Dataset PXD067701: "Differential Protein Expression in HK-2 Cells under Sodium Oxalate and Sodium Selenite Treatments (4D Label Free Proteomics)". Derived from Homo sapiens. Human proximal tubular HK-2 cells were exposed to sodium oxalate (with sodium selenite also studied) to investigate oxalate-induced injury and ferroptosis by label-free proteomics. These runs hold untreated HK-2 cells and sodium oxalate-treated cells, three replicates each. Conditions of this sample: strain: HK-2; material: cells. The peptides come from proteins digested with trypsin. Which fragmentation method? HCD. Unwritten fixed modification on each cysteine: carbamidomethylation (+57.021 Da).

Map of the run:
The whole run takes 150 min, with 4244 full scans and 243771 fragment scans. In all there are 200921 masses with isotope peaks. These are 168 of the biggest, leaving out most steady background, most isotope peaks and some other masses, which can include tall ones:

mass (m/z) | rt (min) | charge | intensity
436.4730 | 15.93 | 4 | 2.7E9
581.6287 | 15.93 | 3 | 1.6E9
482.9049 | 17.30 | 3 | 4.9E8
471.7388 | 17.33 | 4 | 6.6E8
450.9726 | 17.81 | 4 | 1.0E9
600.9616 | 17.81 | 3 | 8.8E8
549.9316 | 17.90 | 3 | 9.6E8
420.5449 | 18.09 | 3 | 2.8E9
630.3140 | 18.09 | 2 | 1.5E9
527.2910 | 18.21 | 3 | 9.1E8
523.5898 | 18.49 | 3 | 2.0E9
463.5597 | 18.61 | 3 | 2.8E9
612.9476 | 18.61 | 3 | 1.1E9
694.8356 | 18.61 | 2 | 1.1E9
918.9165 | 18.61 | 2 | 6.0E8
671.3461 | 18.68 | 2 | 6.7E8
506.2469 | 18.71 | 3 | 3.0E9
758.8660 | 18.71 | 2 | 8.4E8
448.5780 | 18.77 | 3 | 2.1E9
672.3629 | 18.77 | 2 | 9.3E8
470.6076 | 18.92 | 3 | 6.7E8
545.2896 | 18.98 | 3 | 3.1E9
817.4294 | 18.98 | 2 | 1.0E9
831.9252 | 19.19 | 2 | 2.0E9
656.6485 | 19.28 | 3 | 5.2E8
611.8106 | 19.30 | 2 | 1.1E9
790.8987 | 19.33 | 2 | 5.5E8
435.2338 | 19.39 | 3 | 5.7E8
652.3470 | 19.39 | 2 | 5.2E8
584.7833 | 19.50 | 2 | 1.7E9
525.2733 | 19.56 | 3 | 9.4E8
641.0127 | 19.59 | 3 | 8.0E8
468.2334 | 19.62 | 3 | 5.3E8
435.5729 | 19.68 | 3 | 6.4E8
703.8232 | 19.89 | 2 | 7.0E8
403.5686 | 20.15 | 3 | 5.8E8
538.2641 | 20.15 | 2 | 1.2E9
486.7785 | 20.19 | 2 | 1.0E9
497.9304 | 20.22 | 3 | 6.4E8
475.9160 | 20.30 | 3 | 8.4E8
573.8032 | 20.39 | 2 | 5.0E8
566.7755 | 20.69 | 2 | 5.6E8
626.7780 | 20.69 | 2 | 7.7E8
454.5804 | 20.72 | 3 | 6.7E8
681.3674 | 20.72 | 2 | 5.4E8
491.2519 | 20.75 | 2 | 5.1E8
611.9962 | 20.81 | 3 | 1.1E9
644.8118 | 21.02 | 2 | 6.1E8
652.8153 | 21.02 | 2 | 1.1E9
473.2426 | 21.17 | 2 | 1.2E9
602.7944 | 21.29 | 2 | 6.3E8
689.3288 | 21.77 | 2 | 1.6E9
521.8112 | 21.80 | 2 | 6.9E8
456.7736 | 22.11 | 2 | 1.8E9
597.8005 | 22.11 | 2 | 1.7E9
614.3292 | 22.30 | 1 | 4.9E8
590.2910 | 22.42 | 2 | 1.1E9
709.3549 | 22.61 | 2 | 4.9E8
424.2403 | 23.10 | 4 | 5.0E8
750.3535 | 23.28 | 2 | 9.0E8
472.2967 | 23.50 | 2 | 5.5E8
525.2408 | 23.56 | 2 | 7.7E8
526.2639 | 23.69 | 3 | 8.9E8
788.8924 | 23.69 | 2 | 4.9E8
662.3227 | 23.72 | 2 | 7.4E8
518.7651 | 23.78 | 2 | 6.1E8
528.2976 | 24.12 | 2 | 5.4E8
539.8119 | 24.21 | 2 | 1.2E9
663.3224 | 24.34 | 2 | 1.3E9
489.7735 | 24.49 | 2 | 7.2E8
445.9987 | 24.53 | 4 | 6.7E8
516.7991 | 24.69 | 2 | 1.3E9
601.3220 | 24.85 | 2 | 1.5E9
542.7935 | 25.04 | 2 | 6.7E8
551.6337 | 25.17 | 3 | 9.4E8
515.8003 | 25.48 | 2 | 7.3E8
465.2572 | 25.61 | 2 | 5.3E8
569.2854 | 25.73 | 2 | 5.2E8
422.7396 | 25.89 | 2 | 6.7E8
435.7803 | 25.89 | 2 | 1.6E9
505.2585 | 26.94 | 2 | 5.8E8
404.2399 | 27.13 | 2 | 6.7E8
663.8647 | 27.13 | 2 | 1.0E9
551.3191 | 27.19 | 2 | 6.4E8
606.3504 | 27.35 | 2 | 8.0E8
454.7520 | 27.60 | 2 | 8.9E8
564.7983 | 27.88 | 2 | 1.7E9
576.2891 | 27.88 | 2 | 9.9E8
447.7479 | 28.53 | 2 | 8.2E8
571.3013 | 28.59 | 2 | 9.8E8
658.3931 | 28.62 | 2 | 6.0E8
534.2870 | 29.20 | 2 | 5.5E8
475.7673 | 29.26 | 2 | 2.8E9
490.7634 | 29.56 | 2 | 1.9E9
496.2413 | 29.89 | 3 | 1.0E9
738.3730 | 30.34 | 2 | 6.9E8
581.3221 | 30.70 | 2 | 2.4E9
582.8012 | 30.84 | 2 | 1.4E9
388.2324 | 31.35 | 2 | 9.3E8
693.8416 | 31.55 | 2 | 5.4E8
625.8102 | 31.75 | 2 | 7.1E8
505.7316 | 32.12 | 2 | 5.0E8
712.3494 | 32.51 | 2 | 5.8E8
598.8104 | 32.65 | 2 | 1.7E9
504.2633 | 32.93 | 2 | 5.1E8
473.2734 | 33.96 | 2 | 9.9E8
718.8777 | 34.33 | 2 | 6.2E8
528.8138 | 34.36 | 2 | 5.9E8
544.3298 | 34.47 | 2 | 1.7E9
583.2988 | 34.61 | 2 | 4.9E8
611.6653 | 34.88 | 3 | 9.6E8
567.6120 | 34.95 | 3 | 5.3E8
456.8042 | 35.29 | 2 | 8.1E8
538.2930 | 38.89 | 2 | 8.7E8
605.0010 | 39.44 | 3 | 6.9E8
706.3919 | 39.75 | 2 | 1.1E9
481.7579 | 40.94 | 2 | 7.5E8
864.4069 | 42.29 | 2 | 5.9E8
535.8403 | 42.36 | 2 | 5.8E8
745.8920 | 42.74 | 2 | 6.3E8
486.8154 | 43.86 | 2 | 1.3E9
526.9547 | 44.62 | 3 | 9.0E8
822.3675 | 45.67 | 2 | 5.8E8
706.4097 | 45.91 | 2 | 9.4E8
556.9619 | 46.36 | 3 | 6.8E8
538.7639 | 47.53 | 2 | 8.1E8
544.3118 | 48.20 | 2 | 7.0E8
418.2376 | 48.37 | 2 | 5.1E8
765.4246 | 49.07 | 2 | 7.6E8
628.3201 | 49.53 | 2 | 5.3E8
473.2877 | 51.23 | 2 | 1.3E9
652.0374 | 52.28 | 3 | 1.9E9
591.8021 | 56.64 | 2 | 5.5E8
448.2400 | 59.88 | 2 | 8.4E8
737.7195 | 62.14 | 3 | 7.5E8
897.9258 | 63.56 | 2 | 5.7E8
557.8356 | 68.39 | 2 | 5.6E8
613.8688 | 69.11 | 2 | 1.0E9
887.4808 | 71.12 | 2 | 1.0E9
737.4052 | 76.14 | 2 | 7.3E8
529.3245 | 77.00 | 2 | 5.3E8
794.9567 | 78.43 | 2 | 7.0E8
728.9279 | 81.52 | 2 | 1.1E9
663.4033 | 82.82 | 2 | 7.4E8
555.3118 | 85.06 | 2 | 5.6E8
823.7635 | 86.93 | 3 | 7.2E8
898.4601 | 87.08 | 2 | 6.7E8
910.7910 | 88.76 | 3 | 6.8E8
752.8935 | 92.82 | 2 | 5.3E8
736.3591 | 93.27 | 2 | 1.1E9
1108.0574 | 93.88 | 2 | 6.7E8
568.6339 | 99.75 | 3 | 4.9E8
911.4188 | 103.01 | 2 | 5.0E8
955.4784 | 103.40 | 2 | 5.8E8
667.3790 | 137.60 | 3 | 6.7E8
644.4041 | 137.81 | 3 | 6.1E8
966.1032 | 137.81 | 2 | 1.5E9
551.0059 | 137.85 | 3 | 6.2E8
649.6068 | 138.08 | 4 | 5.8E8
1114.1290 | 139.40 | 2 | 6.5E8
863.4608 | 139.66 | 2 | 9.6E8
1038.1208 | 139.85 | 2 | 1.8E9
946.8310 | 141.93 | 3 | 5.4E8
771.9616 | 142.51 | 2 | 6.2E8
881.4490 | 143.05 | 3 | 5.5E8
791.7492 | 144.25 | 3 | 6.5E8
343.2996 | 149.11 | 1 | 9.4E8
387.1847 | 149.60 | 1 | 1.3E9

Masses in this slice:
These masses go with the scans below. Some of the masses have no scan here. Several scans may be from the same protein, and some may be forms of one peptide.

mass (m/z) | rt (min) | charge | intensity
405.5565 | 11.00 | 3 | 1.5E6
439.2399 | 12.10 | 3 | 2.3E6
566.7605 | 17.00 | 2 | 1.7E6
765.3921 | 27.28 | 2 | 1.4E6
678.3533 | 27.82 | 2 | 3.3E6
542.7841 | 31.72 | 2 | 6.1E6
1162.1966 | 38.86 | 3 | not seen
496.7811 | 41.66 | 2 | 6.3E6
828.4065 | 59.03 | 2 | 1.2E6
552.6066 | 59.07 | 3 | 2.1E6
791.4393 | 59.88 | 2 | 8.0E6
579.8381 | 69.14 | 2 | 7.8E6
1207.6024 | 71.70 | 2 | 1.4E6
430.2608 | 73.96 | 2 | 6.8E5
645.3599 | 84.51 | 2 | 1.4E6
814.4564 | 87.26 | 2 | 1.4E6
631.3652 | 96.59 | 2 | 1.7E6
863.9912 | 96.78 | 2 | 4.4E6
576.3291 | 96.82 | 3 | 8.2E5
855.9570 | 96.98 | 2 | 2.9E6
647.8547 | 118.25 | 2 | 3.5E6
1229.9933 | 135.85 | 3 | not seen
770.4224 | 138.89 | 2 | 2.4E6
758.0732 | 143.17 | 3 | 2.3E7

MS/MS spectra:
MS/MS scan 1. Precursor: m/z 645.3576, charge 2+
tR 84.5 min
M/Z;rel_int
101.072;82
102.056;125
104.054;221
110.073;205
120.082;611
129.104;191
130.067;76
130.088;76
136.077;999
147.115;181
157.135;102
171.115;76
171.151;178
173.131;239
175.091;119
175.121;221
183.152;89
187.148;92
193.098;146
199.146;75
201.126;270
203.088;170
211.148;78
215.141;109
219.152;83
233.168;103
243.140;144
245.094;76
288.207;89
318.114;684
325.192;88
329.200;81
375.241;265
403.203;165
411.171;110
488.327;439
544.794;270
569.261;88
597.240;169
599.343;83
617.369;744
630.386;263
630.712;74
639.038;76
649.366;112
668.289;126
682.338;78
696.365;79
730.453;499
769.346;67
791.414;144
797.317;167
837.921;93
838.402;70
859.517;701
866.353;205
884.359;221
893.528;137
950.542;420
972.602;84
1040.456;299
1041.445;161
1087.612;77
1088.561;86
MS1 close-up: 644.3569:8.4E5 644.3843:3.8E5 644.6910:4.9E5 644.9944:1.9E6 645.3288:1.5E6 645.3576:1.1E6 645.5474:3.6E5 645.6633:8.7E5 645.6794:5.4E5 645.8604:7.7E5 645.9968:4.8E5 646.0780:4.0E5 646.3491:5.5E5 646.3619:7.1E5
Top hit: MADIPLGFGVAAK
Conf.: leaning
Could also be: none in contention
What each peak is: 859.517 (y9), 318.114 (b3), 120.082 (immonium F), 201.126 (y2-NH3), 104.054 (immonium M), 129.104 (y1-H2O), 147.115 (y1), 203.088 (b2), 175.091 (a2), 649.366 (y7), 325.192 (y7^2), 972.602 (y10), 130.088 (y1-NH3)

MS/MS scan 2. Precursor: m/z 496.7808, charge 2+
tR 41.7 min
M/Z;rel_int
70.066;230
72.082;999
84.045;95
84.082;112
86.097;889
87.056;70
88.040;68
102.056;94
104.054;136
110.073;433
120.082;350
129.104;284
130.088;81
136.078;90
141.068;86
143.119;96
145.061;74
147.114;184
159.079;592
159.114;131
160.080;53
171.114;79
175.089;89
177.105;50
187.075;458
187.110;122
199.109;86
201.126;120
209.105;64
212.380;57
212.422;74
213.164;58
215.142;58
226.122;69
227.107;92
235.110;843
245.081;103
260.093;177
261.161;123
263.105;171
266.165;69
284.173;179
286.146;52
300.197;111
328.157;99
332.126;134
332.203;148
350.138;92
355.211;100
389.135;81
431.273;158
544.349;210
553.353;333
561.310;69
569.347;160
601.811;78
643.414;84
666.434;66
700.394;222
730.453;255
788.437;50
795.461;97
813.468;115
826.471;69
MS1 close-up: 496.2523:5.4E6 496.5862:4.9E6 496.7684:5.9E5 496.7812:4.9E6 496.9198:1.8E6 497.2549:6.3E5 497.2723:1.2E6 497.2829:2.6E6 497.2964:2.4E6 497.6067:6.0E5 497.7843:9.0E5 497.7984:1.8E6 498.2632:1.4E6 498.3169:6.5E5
Top hit: DFSVIVANK
Conf.: confident
Could also be: none in contention
What each peak is: 72.082 (immonium V), 86.097 (immonium L/I), 235.110 (a2), 120.082 (immonium F), 129.104 (y1-H2O), 730.453 (y7), 544.349 (y5), 147.114 (y1), 263.105 (b2), 332.126 (b3-H2O), 159.114 (int SV-CO), 261.161 (y2), 187.110 (int SV), 84.082 (immonium K-NH3), 300.197 (int SVI), 143.119 (int VA-CO), 350.138 (b3), 643.414 (y6), 130.088 (y1-NH3), 171.114 (int VA), 87.056 (immonium N), 88.040 (a1), 213.164 (int VI)

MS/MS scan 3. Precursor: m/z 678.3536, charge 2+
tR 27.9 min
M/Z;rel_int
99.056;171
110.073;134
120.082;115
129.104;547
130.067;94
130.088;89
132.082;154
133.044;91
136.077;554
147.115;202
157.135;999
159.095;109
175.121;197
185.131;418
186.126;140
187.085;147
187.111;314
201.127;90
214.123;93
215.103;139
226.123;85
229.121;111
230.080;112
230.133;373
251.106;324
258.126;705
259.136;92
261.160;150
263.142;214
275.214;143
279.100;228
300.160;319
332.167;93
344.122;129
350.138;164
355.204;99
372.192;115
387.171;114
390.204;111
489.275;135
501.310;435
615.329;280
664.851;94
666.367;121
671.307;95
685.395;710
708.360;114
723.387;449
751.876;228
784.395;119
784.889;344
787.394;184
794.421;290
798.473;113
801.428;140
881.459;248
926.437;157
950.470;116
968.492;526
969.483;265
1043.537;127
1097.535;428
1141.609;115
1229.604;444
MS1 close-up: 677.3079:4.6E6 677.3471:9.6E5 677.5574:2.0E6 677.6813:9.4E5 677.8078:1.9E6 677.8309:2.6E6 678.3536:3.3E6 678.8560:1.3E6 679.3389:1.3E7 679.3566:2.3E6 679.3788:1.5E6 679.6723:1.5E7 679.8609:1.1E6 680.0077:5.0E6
Top hit: DVNDNIPVVENK
Conf.: fairly confident
Could also be: none in contention
What each peak is: 685.395 (y6), 129.104 (y1-H2O), 187.111 (a2), 147.115 (y1), 261.160 (y2), 215.103 (b2), 489.275 (y4), 1141.609 (y10), 372.192 (y3-H2O), 798.473 (y7), 390.204 (y3), 671.307 (b6), 130.088 (y1-NH3)

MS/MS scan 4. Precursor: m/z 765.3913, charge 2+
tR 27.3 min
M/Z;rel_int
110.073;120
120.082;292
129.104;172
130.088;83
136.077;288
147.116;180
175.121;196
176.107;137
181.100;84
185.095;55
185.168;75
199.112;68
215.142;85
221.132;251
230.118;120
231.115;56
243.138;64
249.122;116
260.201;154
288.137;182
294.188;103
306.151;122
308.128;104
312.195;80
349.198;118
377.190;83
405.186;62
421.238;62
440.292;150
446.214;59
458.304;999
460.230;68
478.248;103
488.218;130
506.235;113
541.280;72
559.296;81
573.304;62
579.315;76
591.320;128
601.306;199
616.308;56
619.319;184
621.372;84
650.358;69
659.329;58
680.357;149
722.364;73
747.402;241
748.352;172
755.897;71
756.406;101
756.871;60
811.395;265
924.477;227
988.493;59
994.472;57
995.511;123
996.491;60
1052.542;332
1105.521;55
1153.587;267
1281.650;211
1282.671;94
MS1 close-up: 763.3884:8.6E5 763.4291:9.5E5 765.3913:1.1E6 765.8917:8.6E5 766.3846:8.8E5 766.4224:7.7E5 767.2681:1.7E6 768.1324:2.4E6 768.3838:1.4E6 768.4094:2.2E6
Top hit: FTGATGAIMTTETTK
Conf.: confident
Could also be: none in contention
What each peak is: 1052.542 (y10), 120.082 (immonium F), 1153.587 (y11), 811.395 (y7), 221.132 (a2), 924.477 (y8), 1281.650 (y13), 288.137 (b3-H2O), 147.116 (y1), 129.104 (y1-H2O), 680.357 (y6), 995.511 (y9), 306.151 (b3), 249.122 (b2), 478.248 (y4), 130.088 (y1-NH3), 377.190 (b4), 579.315 (y5), 460.230 (b5-H2O), 756.871 (precursor-NH3^2), 231.115 (b2-H2O)

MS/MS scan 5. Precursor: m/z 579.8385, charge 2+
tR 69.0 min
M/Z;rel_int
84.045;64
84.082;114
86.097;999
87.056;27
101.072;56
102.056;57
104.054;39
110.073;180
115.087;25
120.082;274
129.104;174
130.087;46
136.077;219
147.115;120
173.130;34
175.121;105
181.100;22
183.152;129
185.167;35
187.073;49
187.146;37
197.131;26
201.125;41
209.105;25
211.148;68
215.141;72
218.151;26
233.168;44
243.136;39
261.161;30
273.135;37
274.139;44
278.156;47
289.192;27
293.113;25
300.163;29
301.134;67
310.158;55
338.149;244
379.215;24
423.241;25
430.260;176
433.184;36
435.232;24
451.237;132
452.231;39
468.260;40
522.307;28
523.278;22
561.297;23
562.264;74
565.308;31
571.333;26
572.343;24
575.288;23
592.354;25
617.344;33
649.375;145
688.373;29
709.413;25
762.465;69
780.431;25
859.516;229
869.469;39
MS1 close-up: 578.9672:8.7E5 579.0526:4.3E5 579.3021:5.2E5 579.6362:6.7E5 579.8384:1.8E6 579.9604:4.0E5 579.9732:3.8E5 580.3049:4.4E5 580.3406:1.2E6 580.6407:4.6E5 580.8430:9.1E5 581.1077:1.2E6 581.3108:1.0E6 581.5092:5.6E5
Top hit: ADIPLGFGVAAK
Conf.: confident
Could also be: none in contention
What each peak is: 86.097 (immonium L/I), 120.082 (immonium F), 859.516 (y9), 430.260 (y9^2), 129.104 (y1-H2O), 649.375 (y7), 183.152 (int IP-CO), 147.115 (y1), 84.082 (immonium K-NH3), 762.465 (y8), 211.148 (int IP), 187.073 (b2), 130.087 (y1-NH3), 201.125 (y2-NH3), 300.163 (b3), 289.192 (y3), 218.151 (y2), 571.333 (precursor-NH3^2), 592.354 (y6)

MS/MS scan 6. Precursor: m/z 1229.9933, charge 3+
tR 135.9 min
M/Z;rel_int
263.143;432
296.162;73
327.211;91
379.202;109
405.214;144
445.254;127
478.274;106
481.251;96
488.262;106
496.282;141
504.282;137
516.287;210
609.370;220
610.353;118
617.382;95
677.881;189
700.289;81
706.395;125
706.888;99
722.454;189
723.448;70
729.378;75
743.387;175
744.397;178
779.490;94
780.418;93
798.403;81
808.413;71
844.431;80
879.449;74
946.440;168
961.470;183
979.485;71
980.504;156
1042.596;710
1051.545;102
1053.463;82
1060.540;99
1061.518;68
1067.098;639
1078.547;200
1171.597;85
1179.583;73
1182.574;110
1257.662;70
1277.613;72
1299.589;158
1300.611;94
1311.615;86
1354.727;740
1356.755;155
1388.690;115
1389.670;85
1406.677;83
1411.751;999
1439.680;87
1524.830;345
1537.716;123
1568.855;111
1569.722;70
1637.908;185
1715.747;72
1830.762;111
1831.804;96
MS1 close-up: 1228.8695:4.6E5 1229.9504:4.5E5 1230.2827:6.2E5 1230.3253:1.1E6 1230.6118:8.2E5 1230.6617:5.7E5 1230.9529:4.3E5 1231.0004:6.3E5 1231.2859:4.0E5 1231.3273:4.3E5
Top hit: NVIATETSYVTGSTMPPTTVILGPSQPQSLIVTER
Conf.: fairly confident
Could also be: none in contention
What each peak is: 1411.751 (y13), 1354.727 (y12), 1042.596 (y9), 1067.098 (y20^2), 1524.830 (y14), 1078.547 (b10), 677.881 (y12^2), 1637.908 (y15), 961.470 (b9-H2O), 405.214 (y3), 504.282 (y4), 1537.716 (b15-H2O), 1060.540 (b10-H2O), 1406.677 (b14-H2O), 798.403 (b8-H2O), 729.378 (b7), 296.162 (int PPT), 1179.583 (b11), 979.485 (b9), 1257.662 (y11), 1061.518 (b10-NH3)

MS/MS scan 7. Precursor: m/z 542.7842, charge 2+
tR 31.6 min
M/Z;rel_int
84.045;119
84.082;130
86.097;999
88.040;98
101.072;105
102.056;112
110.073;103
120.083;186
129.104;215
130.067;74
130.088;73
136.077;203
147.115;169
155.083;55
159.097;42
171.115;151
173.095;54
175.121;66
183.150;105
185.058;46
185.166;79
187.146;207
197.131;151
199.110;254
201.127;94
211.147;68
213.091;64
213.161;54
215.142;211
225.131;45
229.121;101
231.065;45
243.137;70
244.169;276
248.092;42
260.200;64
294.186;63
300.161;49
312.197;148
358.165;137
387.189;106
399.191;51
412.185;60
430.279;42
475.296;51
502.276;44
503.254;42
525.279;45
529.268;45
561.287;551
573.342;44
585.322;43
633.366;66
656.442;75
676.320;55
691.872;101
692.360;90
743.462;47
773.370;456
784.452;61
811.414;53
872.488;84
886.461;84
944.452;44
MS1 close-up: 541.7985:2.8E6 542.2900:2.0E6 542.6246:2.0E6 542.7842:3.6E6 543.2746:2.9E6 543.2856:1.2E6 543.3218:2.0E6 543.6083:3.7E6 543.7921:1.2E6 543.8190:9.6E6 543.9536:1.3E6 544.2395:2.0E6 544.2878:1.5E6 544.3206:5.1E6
Top hit: TPLPDPMASR
Conf.: confident
Could also be: none in contention
What each peak is: 86.097 (immonium L/I), 561.287 (y5), 773.370 (y7), 199.110 (b2), 171.115 (a2), 312.197 (b3), 387.189 (y7^2), 88.040 (immonium D), 886.461 (y8), 175.121 (y1), 294.186 (b3-H2O), 676.320 (y6)

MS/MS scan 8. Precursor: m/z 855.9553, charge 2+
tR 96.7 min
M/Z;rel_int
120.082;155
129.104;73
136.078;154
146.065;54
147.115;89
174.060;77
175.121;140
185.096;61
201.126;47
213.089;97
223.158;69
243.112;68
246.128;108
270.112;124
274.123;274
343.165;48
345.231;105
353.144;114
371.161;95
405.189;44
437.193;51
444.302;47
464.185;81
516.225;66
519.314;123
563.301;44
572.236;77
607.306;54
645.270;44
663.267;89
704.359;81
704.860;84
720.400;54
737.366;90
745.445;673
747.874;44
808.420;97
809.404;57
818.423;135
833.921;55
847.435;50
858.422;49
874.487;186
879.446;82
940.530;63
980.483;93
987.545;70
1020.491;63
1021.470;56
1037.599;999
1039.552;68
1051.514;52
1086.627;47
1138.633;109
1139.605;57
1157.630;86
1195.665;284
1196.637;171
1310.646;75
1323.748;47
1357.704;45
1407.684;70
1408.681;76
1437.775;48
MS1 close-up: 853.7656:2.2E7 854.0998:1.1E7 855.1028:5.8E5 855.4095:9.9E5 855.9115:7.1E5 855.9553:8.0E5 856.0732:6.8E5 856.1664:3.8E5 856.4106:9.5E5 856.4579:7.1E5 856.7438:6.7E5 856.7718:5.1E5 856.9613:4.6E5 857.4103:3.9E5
Top hit: SWNQGTPPLELLAER
Conf.: confident
Could also be: none in contention
What each peak is: 1037.599 (y9), 1195.665 (y11), 274.123 (b2), 175.121 (y1), 1138.633 (y10), 246.128 (a2), 516.225 (b4), 940.530 (y8), 847.435 (precursor-NH3^2), 1437.775 (y13), 1323.748 (y12)

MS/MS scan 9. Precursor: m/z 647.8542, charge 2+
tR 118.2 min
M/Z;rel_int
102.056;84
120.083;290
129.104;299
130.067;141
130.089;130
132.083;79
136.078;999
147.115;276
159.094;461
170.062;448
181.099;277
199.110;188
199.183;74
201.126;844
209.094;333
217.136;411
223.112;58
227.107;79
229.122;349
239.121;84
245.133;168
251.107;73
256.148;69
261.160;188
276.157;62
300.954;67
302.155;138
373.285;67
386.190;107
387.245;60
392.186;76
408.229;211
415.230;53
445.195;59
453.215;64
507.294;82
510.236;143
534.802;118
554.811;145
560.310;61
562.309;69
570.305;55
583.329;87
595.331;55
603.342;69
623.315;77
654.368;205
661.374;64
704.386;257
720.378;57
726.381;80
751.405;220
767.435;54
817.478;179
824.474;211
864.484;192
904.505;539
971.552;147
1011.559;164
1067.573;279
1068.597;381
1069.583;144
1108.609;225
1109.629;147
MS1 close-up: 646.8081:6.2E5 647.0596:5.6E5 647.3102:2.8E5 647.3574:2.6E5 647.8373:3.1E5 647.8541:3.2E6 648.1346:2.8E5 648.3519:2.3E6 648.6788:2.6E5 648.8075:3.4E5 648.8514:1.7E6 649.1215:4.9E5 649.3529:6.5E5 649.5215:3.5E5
Top hit: EPPFGIFVFNK
Conf.: confident
Could also be: none in contention
What each peak is: 1068.597 (y9), 209.094 (b2-H2O), 129.104 (y1-H2O), 120.083 (immonium F), 147.115 (y1), 408.229 (y3), 824.474 (y7), 654.368 (y5), 261.160 (y2), 199.110 (a2), 971.552 (y8), 510.236 (b5-H2O), 302.155 (int PFG), 130.089 (y1-NH3), 534.802 (y9^2), 583.329 (y10^2), 102.056 (a1), 507.294 (y4), 227.107 (b2), 562.309 (int PFGIF), 661.374 (int PFGIFV), 453.215 (b4-H2O)

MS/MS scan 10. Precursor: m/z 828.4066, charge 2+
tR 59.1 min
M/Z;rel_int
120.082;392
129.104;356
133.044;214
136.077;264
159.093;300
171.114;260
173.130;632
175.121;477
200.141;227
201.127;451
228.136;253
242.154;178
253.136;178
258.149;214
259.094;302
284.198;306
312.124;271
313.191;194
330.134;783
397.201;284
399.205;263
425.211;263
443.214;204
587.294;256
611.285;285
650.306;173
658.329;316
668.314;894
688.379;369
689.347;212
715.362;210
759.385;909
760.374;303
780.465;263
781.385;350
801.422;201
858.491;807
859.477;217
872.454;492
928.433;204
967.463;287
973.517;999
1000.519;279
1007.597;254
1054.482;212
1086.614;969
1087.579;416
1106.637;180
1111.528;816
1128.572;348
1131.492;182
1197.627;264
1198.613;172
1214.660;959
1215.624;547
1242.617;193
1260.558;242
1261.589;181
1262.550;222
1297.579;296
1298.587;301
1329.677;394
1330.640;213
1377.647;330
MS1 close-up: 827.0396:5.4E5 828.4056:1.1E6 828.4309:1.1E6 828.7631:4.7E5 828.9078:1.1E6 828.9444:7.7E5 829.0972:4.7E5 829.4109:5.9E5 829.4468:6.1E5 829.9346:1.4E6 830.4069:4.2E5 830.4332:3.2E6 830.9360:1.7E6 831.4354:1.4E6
Top hit: SLGTWGSWIGPDHDK
Conf.: confident
Could also be: none in contention
What each peak is: 668.314 (y6), 1111.528 (y10), 173.130 (a2), 201.127 (b2), 129.104 (y1-H2O), 781.385 (y7), 1298.587 (y11 iso1), 159.093 (immonium W), 1297.579 (y11), 967.463 (y8), 611.285 (y5), 399.205 (y3), 258.149 (b3), 1054.482 (y9), 650.306 (y6-H2O)

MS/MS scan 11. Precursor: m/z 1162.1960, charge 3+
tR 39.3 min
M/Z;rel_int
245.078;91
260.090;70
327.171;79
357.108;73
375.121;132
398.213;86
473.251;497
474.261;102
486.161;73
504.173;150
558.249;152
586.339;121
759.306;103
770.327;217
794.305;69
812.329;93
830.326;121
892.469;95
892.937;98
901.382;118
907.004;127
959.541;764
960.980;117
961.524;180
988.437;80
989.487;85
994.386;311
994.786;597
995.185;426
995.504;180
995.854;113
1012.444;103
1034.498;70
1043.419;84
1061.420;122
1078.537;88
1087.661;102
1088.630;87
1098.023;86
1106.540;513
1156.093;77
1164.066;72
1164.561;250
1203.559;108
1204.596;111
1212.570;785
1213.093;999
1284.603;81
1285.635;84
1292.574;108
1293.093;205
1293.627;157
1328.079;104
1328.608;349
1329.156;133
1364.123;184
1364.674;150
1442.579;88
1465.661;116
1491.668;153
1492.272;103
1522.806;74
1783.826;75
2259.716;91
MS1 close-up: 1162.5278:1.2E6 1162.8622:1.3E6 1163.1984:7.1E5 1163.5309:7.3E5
Top hit: DGSDEPGTAACPN[Deamidated]GSFHCTNTGYKPLYIPSNR
Conf.: fairly confident
Could also be: none in contention
What each peak is: 1212.570 (y21^2), 959.541 (y8), 1106.540 (y19^2), 473.251 (y4), 375.121 (b4), 830.326 (b9), 586.339 (y5), 960.980 (y16^2), 1203.559 (y21-H2O^2), 1292.574 (y22^2), 892.469 (y15^2), 812.329 (b9-H2O), 1098.023 (y19-NH3^2), 327.171 (int PGTA), 1522.806 (y13), 357.108 (b4-H2O), 486.161 (b5-H2O), 1164.066 (y20^2), 260.090 (b3), 1034.498 (y17^2)

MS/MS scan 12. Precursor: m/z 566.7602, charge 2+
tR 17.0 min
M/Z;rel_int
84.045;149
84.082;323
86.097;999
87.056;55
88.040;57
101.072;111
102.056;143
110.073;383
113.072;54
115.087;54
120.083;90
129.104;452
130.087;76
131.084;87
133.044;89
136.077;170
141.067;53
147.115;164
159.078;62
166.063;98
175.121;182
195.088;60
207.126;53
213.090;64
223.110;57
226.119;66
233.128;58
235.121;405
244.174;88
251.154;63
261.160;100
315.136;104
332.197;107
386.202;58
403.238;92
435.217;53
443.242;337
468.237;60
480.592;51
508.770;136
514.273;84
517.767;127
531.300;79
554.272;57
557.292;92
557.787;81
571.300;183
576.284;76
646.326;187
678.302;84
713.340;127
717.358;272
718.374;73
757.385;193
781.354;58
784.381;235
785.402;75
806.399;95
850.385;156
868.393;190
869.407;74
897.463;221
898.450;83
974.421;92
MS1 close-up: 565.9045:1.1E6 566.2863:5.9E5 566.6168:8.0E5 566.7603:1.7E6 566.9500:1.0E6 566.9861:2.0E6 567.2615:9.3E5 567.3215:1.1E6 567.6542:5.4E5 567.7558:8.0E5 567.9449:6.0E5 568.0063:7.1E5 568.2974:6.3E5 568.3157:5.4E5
Top hit: GTGCWQGPNR
Conf.: fairly confident
Could also be: none in contention
What each peak is: 443.242 (y4), 757.385 (y6), 571.300 (y5), 175.121 (y1), 84.045 (immonium Q-NH3), 101.072 (immonium Q), 974.421 (y8), 133.044 (immonium C(cam)), 131.084 (a2), 159.078 (b2), 554.272 (y5-NH3), 87.056 (immonium N), 141.067 (b2-H2O)

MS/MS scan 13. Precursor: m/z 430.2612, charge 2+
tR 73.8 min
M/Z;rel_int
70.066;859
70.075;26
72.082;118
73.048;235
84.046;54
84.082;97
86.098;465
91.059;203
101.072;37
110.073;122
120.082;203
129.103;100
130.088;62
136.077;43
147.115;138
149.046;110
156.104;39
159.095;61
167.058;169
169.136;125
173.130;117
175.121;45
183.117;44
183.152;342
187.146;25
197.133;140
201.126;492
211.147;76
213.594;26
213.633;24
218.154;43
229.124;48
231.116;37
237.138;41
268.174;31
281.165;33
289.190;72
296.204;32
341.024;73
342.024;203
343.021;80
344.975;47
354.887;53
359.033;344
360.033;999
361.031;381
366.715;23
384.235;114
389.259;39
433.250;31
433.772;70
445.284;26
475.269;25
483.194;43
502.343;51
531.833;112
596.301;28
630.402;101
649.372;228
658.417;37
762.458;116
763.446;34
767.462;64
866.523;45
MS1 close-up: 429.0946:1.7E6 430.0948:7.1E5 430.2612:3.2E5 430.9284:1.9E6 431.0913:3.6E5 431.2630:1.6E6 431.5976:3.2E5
Compared with scan 5, the neutral mass is about 299.15 Da lighter. Recurring here: that scan's y1, y2, y3, y7 and y8.
Top hit: PLGFGVAAK
Conf.: confident
Could also be: none in contention
What each peak is: 70.066 (immonium P), 201.126 (y2-NH3), 86.098 (immonium L/I), 183.152 (a2), 649.372 (y7), 120.082 (immonium F), 147.115 (y1), 72.082 (immonium V), 762.458 (y8), 129.103 (y1-H2O), 84.082 (immonium K-NH3), 211.147 (b2), 289.190 (y3), 130.088 (y1-NH3), 218.154 (y2), 268.174 (b3), 445.284 (y5)

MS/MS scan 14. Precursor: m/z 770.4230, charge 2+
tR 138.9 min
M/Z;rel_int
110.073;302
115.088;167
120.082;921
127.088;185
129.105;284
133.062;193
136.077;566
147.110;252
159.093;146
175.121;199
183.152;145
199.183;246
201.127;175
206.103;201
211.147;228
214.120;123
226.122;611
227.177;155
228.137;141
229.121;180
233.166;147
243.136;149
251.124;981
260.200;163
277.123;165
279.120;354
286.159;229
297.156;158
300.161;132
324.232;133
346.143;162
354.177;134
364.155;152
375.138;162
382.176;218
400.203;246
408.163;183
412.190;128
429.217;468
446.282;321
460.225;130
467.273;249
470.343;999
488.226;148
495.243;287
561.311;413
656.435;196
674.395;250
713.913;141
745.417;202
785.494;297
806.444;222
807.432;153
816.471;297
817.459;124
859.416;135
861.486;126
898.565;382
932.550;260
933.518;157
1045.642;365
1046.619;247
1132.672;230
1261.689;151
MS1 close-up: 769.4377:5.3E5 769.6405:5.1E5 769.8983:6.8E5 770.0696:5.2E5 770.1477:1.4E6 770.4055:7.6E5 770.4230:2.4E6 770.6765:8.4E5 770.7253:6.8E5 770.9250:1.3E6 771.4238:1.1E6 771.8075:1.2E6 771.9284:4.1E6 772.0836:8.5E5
Top hit: MFESFIESVPLLK
Conf.: confident
Could also be: none in contention
What each peak is: 470.343 (y4), 251.124 (a2), 120.082 (immonium F), 898.565 (y8), 1045.642 (y9), 279.120 (b2), 785.494 (y7), 129.105 (y1-H2O), 147.110 (y1), 1132.672 (y10), 656.435 (y6), 408.163 (b3), 260.200 (y2), 346.143 (int FES-H2O), 364.155 (int FES), 1261.689 (y11), 324.232 (int PLL)

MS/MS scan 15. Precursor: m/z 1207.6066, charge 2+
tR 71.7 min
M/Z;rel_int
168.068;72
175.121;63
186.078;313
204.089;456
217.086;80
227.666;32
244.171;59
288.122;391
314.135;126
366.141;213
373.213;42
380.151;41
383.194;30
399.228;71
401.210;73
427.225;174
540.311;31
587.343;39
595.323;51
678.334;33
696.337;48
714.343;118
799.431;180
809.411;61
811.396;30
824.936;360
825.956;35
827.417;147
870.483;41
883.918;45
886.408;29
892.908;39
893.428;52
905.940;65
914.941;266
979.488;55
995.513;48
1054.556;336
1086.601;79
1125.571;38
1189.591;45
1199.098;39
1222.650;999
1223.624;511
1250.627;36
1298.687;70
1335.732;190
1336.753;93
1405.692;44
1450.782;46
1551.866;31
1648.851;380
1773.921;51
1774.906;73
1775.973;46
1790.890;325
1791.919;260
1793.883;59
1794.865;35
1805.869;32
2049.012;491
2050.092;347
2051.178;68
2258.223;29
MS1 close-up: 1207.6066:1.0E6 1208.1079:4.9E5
Top hit: not identified

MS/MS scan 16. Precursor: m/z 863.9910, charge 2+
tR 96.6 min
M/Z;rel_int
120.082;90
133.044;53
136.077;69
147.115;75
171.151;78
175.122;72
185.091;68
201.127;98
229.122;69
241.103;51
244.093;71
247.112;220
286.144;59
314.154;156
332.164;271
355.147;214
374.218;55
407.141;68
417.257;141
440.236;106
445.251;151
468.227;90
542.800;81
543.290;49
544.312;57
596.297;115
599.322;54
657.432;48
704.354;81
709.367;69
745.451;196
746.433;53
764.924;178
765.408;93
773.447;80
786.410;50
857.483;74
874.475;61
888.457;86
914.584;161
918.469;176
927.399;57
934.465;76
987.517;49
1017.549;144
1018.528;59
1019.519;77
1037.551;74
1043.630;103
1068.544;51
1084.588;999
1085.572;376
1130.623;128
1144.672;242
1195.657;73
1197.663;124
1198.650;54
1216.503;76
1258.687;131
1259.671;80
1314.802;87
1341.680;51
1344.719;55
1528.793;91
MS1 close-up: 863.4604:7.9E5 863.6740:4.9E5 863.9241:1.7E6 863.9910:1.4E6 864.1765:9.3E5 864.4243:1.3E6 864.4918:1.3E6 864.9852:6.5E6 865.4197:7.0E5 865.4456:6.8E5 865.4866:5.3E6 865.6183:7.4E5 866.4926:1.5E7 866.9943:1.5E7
Top hit: VVPSFLPVDQGGSLVGR
Conf.: fairly confident
Could also be: none in contention
What each peak is: 1084.588 (y11), 332.164 (int PSF), 764.924 (y15^2), 314.154 (int PSF-H2O), 1197.663 (y12), 1528.793 (y15), 120.082 (immonium F), 888.457 (y9), 542.800 (y11^2), 171.151 (a2), 175.122 (y1), 1344.719 (y13), 599.322 (y12^2), 987.517 (y10)

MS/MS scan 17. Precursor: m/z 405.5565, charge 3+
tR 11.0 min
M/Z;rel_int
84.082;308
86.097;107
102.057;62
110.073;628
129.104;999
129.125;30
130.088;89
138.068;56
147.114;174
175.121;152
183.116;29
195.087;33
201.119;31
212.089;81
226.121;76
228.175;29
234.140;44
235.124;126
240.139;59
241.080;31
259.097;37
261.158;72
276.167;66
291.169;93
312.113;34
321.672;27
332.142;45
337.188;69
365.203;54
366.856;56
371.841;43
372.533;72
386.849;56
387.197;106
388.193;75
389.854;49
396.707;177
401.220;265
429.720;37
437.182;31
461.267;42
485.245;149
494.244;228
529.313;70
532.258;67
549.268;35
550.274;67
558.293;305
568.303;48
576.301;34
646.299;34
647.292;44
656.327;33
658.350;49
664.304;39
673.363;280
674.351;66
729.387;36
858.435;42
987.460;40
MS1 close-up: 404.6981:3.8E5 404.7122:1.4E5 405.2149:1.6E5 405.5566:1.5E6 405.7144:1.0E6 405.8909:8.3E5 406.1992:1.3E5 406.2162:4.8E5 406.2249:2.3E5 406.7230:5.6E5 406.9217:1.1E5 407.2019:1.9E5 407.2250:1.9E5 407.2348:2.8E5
Top hit: VKEEAEKPER
Conf.: confident
Could also be: none in contention
What each peak is: 84.082 (immonium K-NH3), 558.293 (y9^2), 401.220 (y3), 494.244 (y8^2), 175.121 (y1), 485.245 (y8-H2O^2), 235.124 (b4-NH3^2), 372.533 (y9^3), 529.313 (y4), 102.057 (immonium E), 365.203 (y6^2), 658.350 (y5), 858.435 (y7), 987.460 (y8), 429.720 (y7^2), 729.387 (y6), 228.175 (b2)

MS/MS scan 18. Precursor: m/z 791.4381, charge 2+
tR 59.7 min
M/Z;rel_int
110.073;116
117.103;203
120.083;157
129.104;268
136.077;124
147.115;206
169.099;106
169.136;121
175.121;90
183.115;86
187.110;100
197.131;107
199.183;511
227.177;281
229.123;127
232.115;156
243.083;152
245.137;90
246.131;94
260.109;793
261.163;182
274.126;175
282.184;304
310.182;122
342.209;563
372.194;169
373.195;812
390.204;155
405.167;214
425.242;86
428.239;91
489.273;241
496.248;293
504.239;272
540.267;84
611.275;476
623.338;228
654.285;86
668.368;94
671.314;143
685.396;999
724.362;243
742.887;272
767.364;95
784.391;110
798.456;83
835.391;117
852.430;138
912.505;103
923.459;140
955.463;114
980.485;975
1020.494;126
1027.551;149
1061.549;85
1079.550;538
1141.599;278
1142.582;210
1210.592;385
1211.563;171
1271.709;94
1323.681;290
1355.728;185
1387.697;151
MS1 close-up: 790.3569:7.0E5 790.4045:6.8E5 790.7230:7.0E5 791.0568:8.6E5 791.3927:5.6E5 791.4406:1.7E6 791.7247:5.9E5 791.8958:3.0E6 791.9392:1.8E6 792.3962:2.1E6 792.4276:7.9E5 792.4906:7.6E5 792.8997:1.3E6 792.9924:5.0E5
Compared with scan 3, this peptide measures about 226.17 Da heavier. Shared peaks include that scan's y1, y3, y4, y6 and y10.
Top hit: ILDVNDNIPVVENK
Conf.: confident
Could also be: none in contention
What each peak is: 685.396 (y6), 342.209 (b3), 199.183 (a2), 227.177 (b2), 1141.599 (y10), 129.104 (y1-H2O), 489.273 (y4), 147.115 (y1), 372.194 (y3-H2O), 390.204 (y3), 1027.551 (y9), 784.391 (b7), 767.364 (b7-NH3), 668.368 (y6-NH3), 425.242 (int PVVE)

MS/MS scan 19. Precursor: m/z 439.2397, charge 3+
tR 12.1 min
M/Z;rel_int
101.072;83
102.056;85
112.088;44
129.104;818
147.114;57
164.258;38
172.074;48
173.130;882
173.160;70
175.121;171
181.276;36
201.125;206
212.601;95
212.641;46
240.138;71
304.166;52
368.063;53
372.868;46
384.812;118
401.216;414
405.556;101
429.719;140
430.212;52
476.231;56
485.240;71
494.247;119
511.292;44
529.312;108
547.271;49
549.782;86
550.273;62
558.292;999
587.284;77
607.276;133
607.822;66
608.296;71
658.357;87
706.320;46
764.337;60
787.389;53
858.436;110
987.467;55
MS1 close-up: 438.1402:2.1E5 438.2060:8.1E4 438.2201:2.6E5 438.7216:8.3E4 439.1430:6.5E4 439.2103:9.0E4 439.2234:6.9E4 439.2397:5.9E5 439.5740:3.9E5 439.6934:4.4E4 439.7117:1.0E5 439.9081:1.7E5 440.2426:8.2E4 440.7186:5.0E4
Compared with scan 17, this peptide measures about 101.05 Da heavier. Recurring here: scan 17's y1, y3, y4, y5, y7, y7^2, y8^2 and y9^2.
Top hit: TVKEEAEKPER
Conf.: confident
Could also be: none in contention
What each peak is: 558.292 (y9^2), 173.130 (a2), 401.216 (y3), 201.125 (b2), 175.121 (y1), 429.719 (y7^2), 494.247 (y8^2), 858.436 (y7), 529.312 (y4), 405.556 (y10^3), 658.357 (y5), 549.782 (y9-NH3^2), 102.056 (immonium E), 485.240 (y8-H2O^2), 607.822 (y10^2), 787.389 (b7), 304.166 (y2), 112.088 (immonium R-NH3)

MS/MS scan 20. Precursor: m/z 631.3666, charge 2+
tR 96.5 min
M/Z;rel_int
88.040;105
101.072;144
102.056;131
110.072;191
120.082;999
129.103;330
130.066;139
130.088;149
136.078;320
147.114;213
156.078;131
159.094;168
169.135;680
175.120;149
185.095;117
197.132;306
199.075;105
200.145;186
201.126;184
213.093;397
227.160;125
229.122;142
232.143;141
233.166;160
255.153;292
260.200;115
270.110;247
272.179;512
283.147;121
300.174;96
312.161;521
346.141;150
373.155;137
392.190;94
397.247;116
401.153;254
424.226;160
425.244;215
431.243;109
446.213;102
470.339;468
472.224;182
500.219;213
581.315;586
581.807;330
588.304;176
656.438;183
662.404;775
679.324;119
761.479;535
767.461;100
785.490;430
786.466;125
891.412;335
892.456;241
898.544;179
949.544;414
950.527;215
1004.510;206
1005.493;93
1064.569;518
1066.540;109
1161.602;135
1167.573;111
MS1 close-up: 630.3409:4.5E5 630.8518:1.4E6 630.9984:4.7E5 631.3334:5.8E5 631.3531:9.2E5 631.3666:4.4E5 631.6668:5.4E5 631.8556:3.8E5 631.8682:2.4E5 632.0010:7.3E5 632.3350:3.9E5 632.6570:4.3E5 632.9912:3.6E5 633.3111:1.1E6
Relative to scan 14, this peptide measures about 278.11 Da lighter. Shared peaks include that scan's y1, y2, y4, y6 and y7.
Top hit: ESFIESVPLLK
Conf.: confident
Could also be: none in contention
What each peak is: 120.082 (immonium F), 470.339 (y4), 785.490 (y7), 129.103 (y1-H2O), 147.114 (y1), 656.438 (y6), 346.141 (b3-H2O), 130.088 (y1-NH3), 102.056 (a1), 397.247 (int SVPL), 260.200 (y2), 199.075 (b2-H2O), 767.461 (y7-H2O)

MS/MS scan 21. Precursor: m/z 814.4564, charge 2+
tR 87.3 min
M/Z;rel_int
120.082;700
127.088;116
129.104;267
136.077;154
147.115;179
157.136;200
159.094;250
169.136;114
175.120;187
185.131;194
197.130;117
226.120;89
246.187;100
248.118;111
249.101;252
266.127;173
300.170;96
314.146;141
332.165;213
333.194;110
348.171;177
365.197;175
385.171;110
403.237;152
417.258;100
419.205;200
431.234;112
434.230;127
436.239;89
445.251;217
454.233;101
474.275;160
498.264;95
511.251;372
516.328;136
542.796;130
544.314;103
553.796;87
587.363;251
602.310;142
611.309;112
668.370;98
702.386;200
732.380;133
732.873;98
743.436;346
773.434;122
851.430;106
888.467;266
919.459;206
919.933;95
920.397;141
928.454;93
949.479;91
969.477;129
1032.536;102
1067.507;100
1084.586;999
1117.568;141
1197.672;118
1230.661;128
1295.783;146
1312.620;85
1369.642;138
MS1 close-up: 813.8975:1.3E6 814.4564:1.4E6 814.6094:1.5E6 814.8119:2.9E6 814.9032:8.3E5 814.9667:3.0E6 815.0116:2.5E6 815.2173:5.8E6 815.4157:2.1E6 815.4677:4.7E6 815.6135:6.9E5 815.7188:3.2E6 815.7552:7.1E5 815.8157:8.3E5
Against scan 16, the neutral mass is about 99.07 Da lighter. Recurring here: that scan's y1, y9, y11, y11^2 and y12.
Top hit: VPSFLPVDQGGSLVGR
Conf.: fairly confident
Could also be: none in contention
What each peak is: 1084.586 (y11), 120.082 (immonium F), 888.467 (y9), 445.251 (int PSFL), 332.165 (int PSF), 175.120 (y1), 403.237 (a4), 542.796 (y11^2), 773.434 (y8), 1197.672 (y12), 197.130 (b2), 169.136 (a2), 431.234 (b4), 544.314 (b5)

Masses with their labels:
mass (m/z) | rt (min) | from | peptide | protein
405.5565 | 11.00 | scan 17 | VKEEAEKPER | PRKCSH
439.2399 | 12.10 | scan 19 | TVKEEAEKPER | PRKCSH
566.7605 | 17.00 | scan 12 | GTGCWQGPNR | PRKCSH
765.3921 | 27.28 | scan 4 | FTGATGAIMTTETTK | DSG2
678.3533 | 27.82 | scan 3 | DVNDNIPVVENK | DSG2
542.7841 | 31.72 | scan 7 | TPLPDPMASR | DSG2
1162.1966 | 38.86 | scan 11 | DGSDEPGTAACPN[Deamidated]GSFHCTNTGYKPLYIPSNR | PRKCSH
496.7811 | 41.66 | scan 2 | DFSVIVANK | DSG2
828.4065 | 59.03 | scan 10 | SLGTWGSWIGPDHDK | PRKCSH
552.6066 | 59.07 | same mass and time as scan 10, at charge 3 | SLGTWGSWIGPDHDK | PRKCSH
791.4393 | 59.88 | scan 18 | ILDVNDNIPVVENK | DSG2
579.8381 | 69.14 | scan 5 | ADIPLGFGVAAK | NIP7
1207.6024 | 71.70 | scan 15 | unlabelled | -
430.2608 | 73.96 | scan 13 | PLGFGVAAK | NIP7
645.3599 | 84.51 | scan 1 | MADIPLGFGVAAK (uncertain) | NIP7, if the peptide is right
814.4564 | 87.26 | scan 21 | VPSFLPVDQGGSLVGR | DSG2
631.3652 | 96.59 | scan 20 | ESFIESVPLLK | PRKAR2A
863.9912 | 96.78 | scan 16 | VVPSFLPVDQGGSLVGR | DSG2
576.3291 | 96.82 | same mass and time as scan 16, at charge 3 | VVPSFLPVDQGGSLVGR | DSG2
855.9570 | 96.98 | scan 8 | SWNQGTPPLELLAER | MICAL2
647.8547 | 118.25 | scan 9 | EPPFGIFVFNK | DSG2
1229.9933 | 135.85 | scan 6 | NVIATETSYVTGSTMPPTTVILGPSQPQSLIVTER | DSG2
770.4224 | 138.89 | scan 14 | MFESFIESVPLLK | PRKAR2A
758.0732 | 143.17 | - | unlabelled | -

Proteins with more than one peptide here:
- Scans 2, 3, 4, 6, 7, 9, 16, 18 and 21: 9 peptides of Desmoglein-2 (DSG2, Q14126). These scans cover residues 96-106, 262-275, 349-357, 668-684, 732-746 and 922-966 of its 1118 residues.
- Scans 5 and 13: 2 peptides of 60S ribosome subunit biogenesis protein NIP7 homolog (NIP7, Q9Y221). These scans cover residues 137-148 of its 180 residues. Scan 1 may belong here too.
- Scans 10, 11, 12, 17 and 19: 5 peptides of Glucosidase 2 subunit beta (PRKCSH, P14314). These scans cover residues 60-91, 178-188, 445-459 and 468-477 of its 528 residues.
- Scans 14 and 20: 2 peptides of cAMP-dependent protein kinase type II-alpha regulatory subunit (PRKAR2A, P13861). These scans cover residues 251-263 of its 404 residues.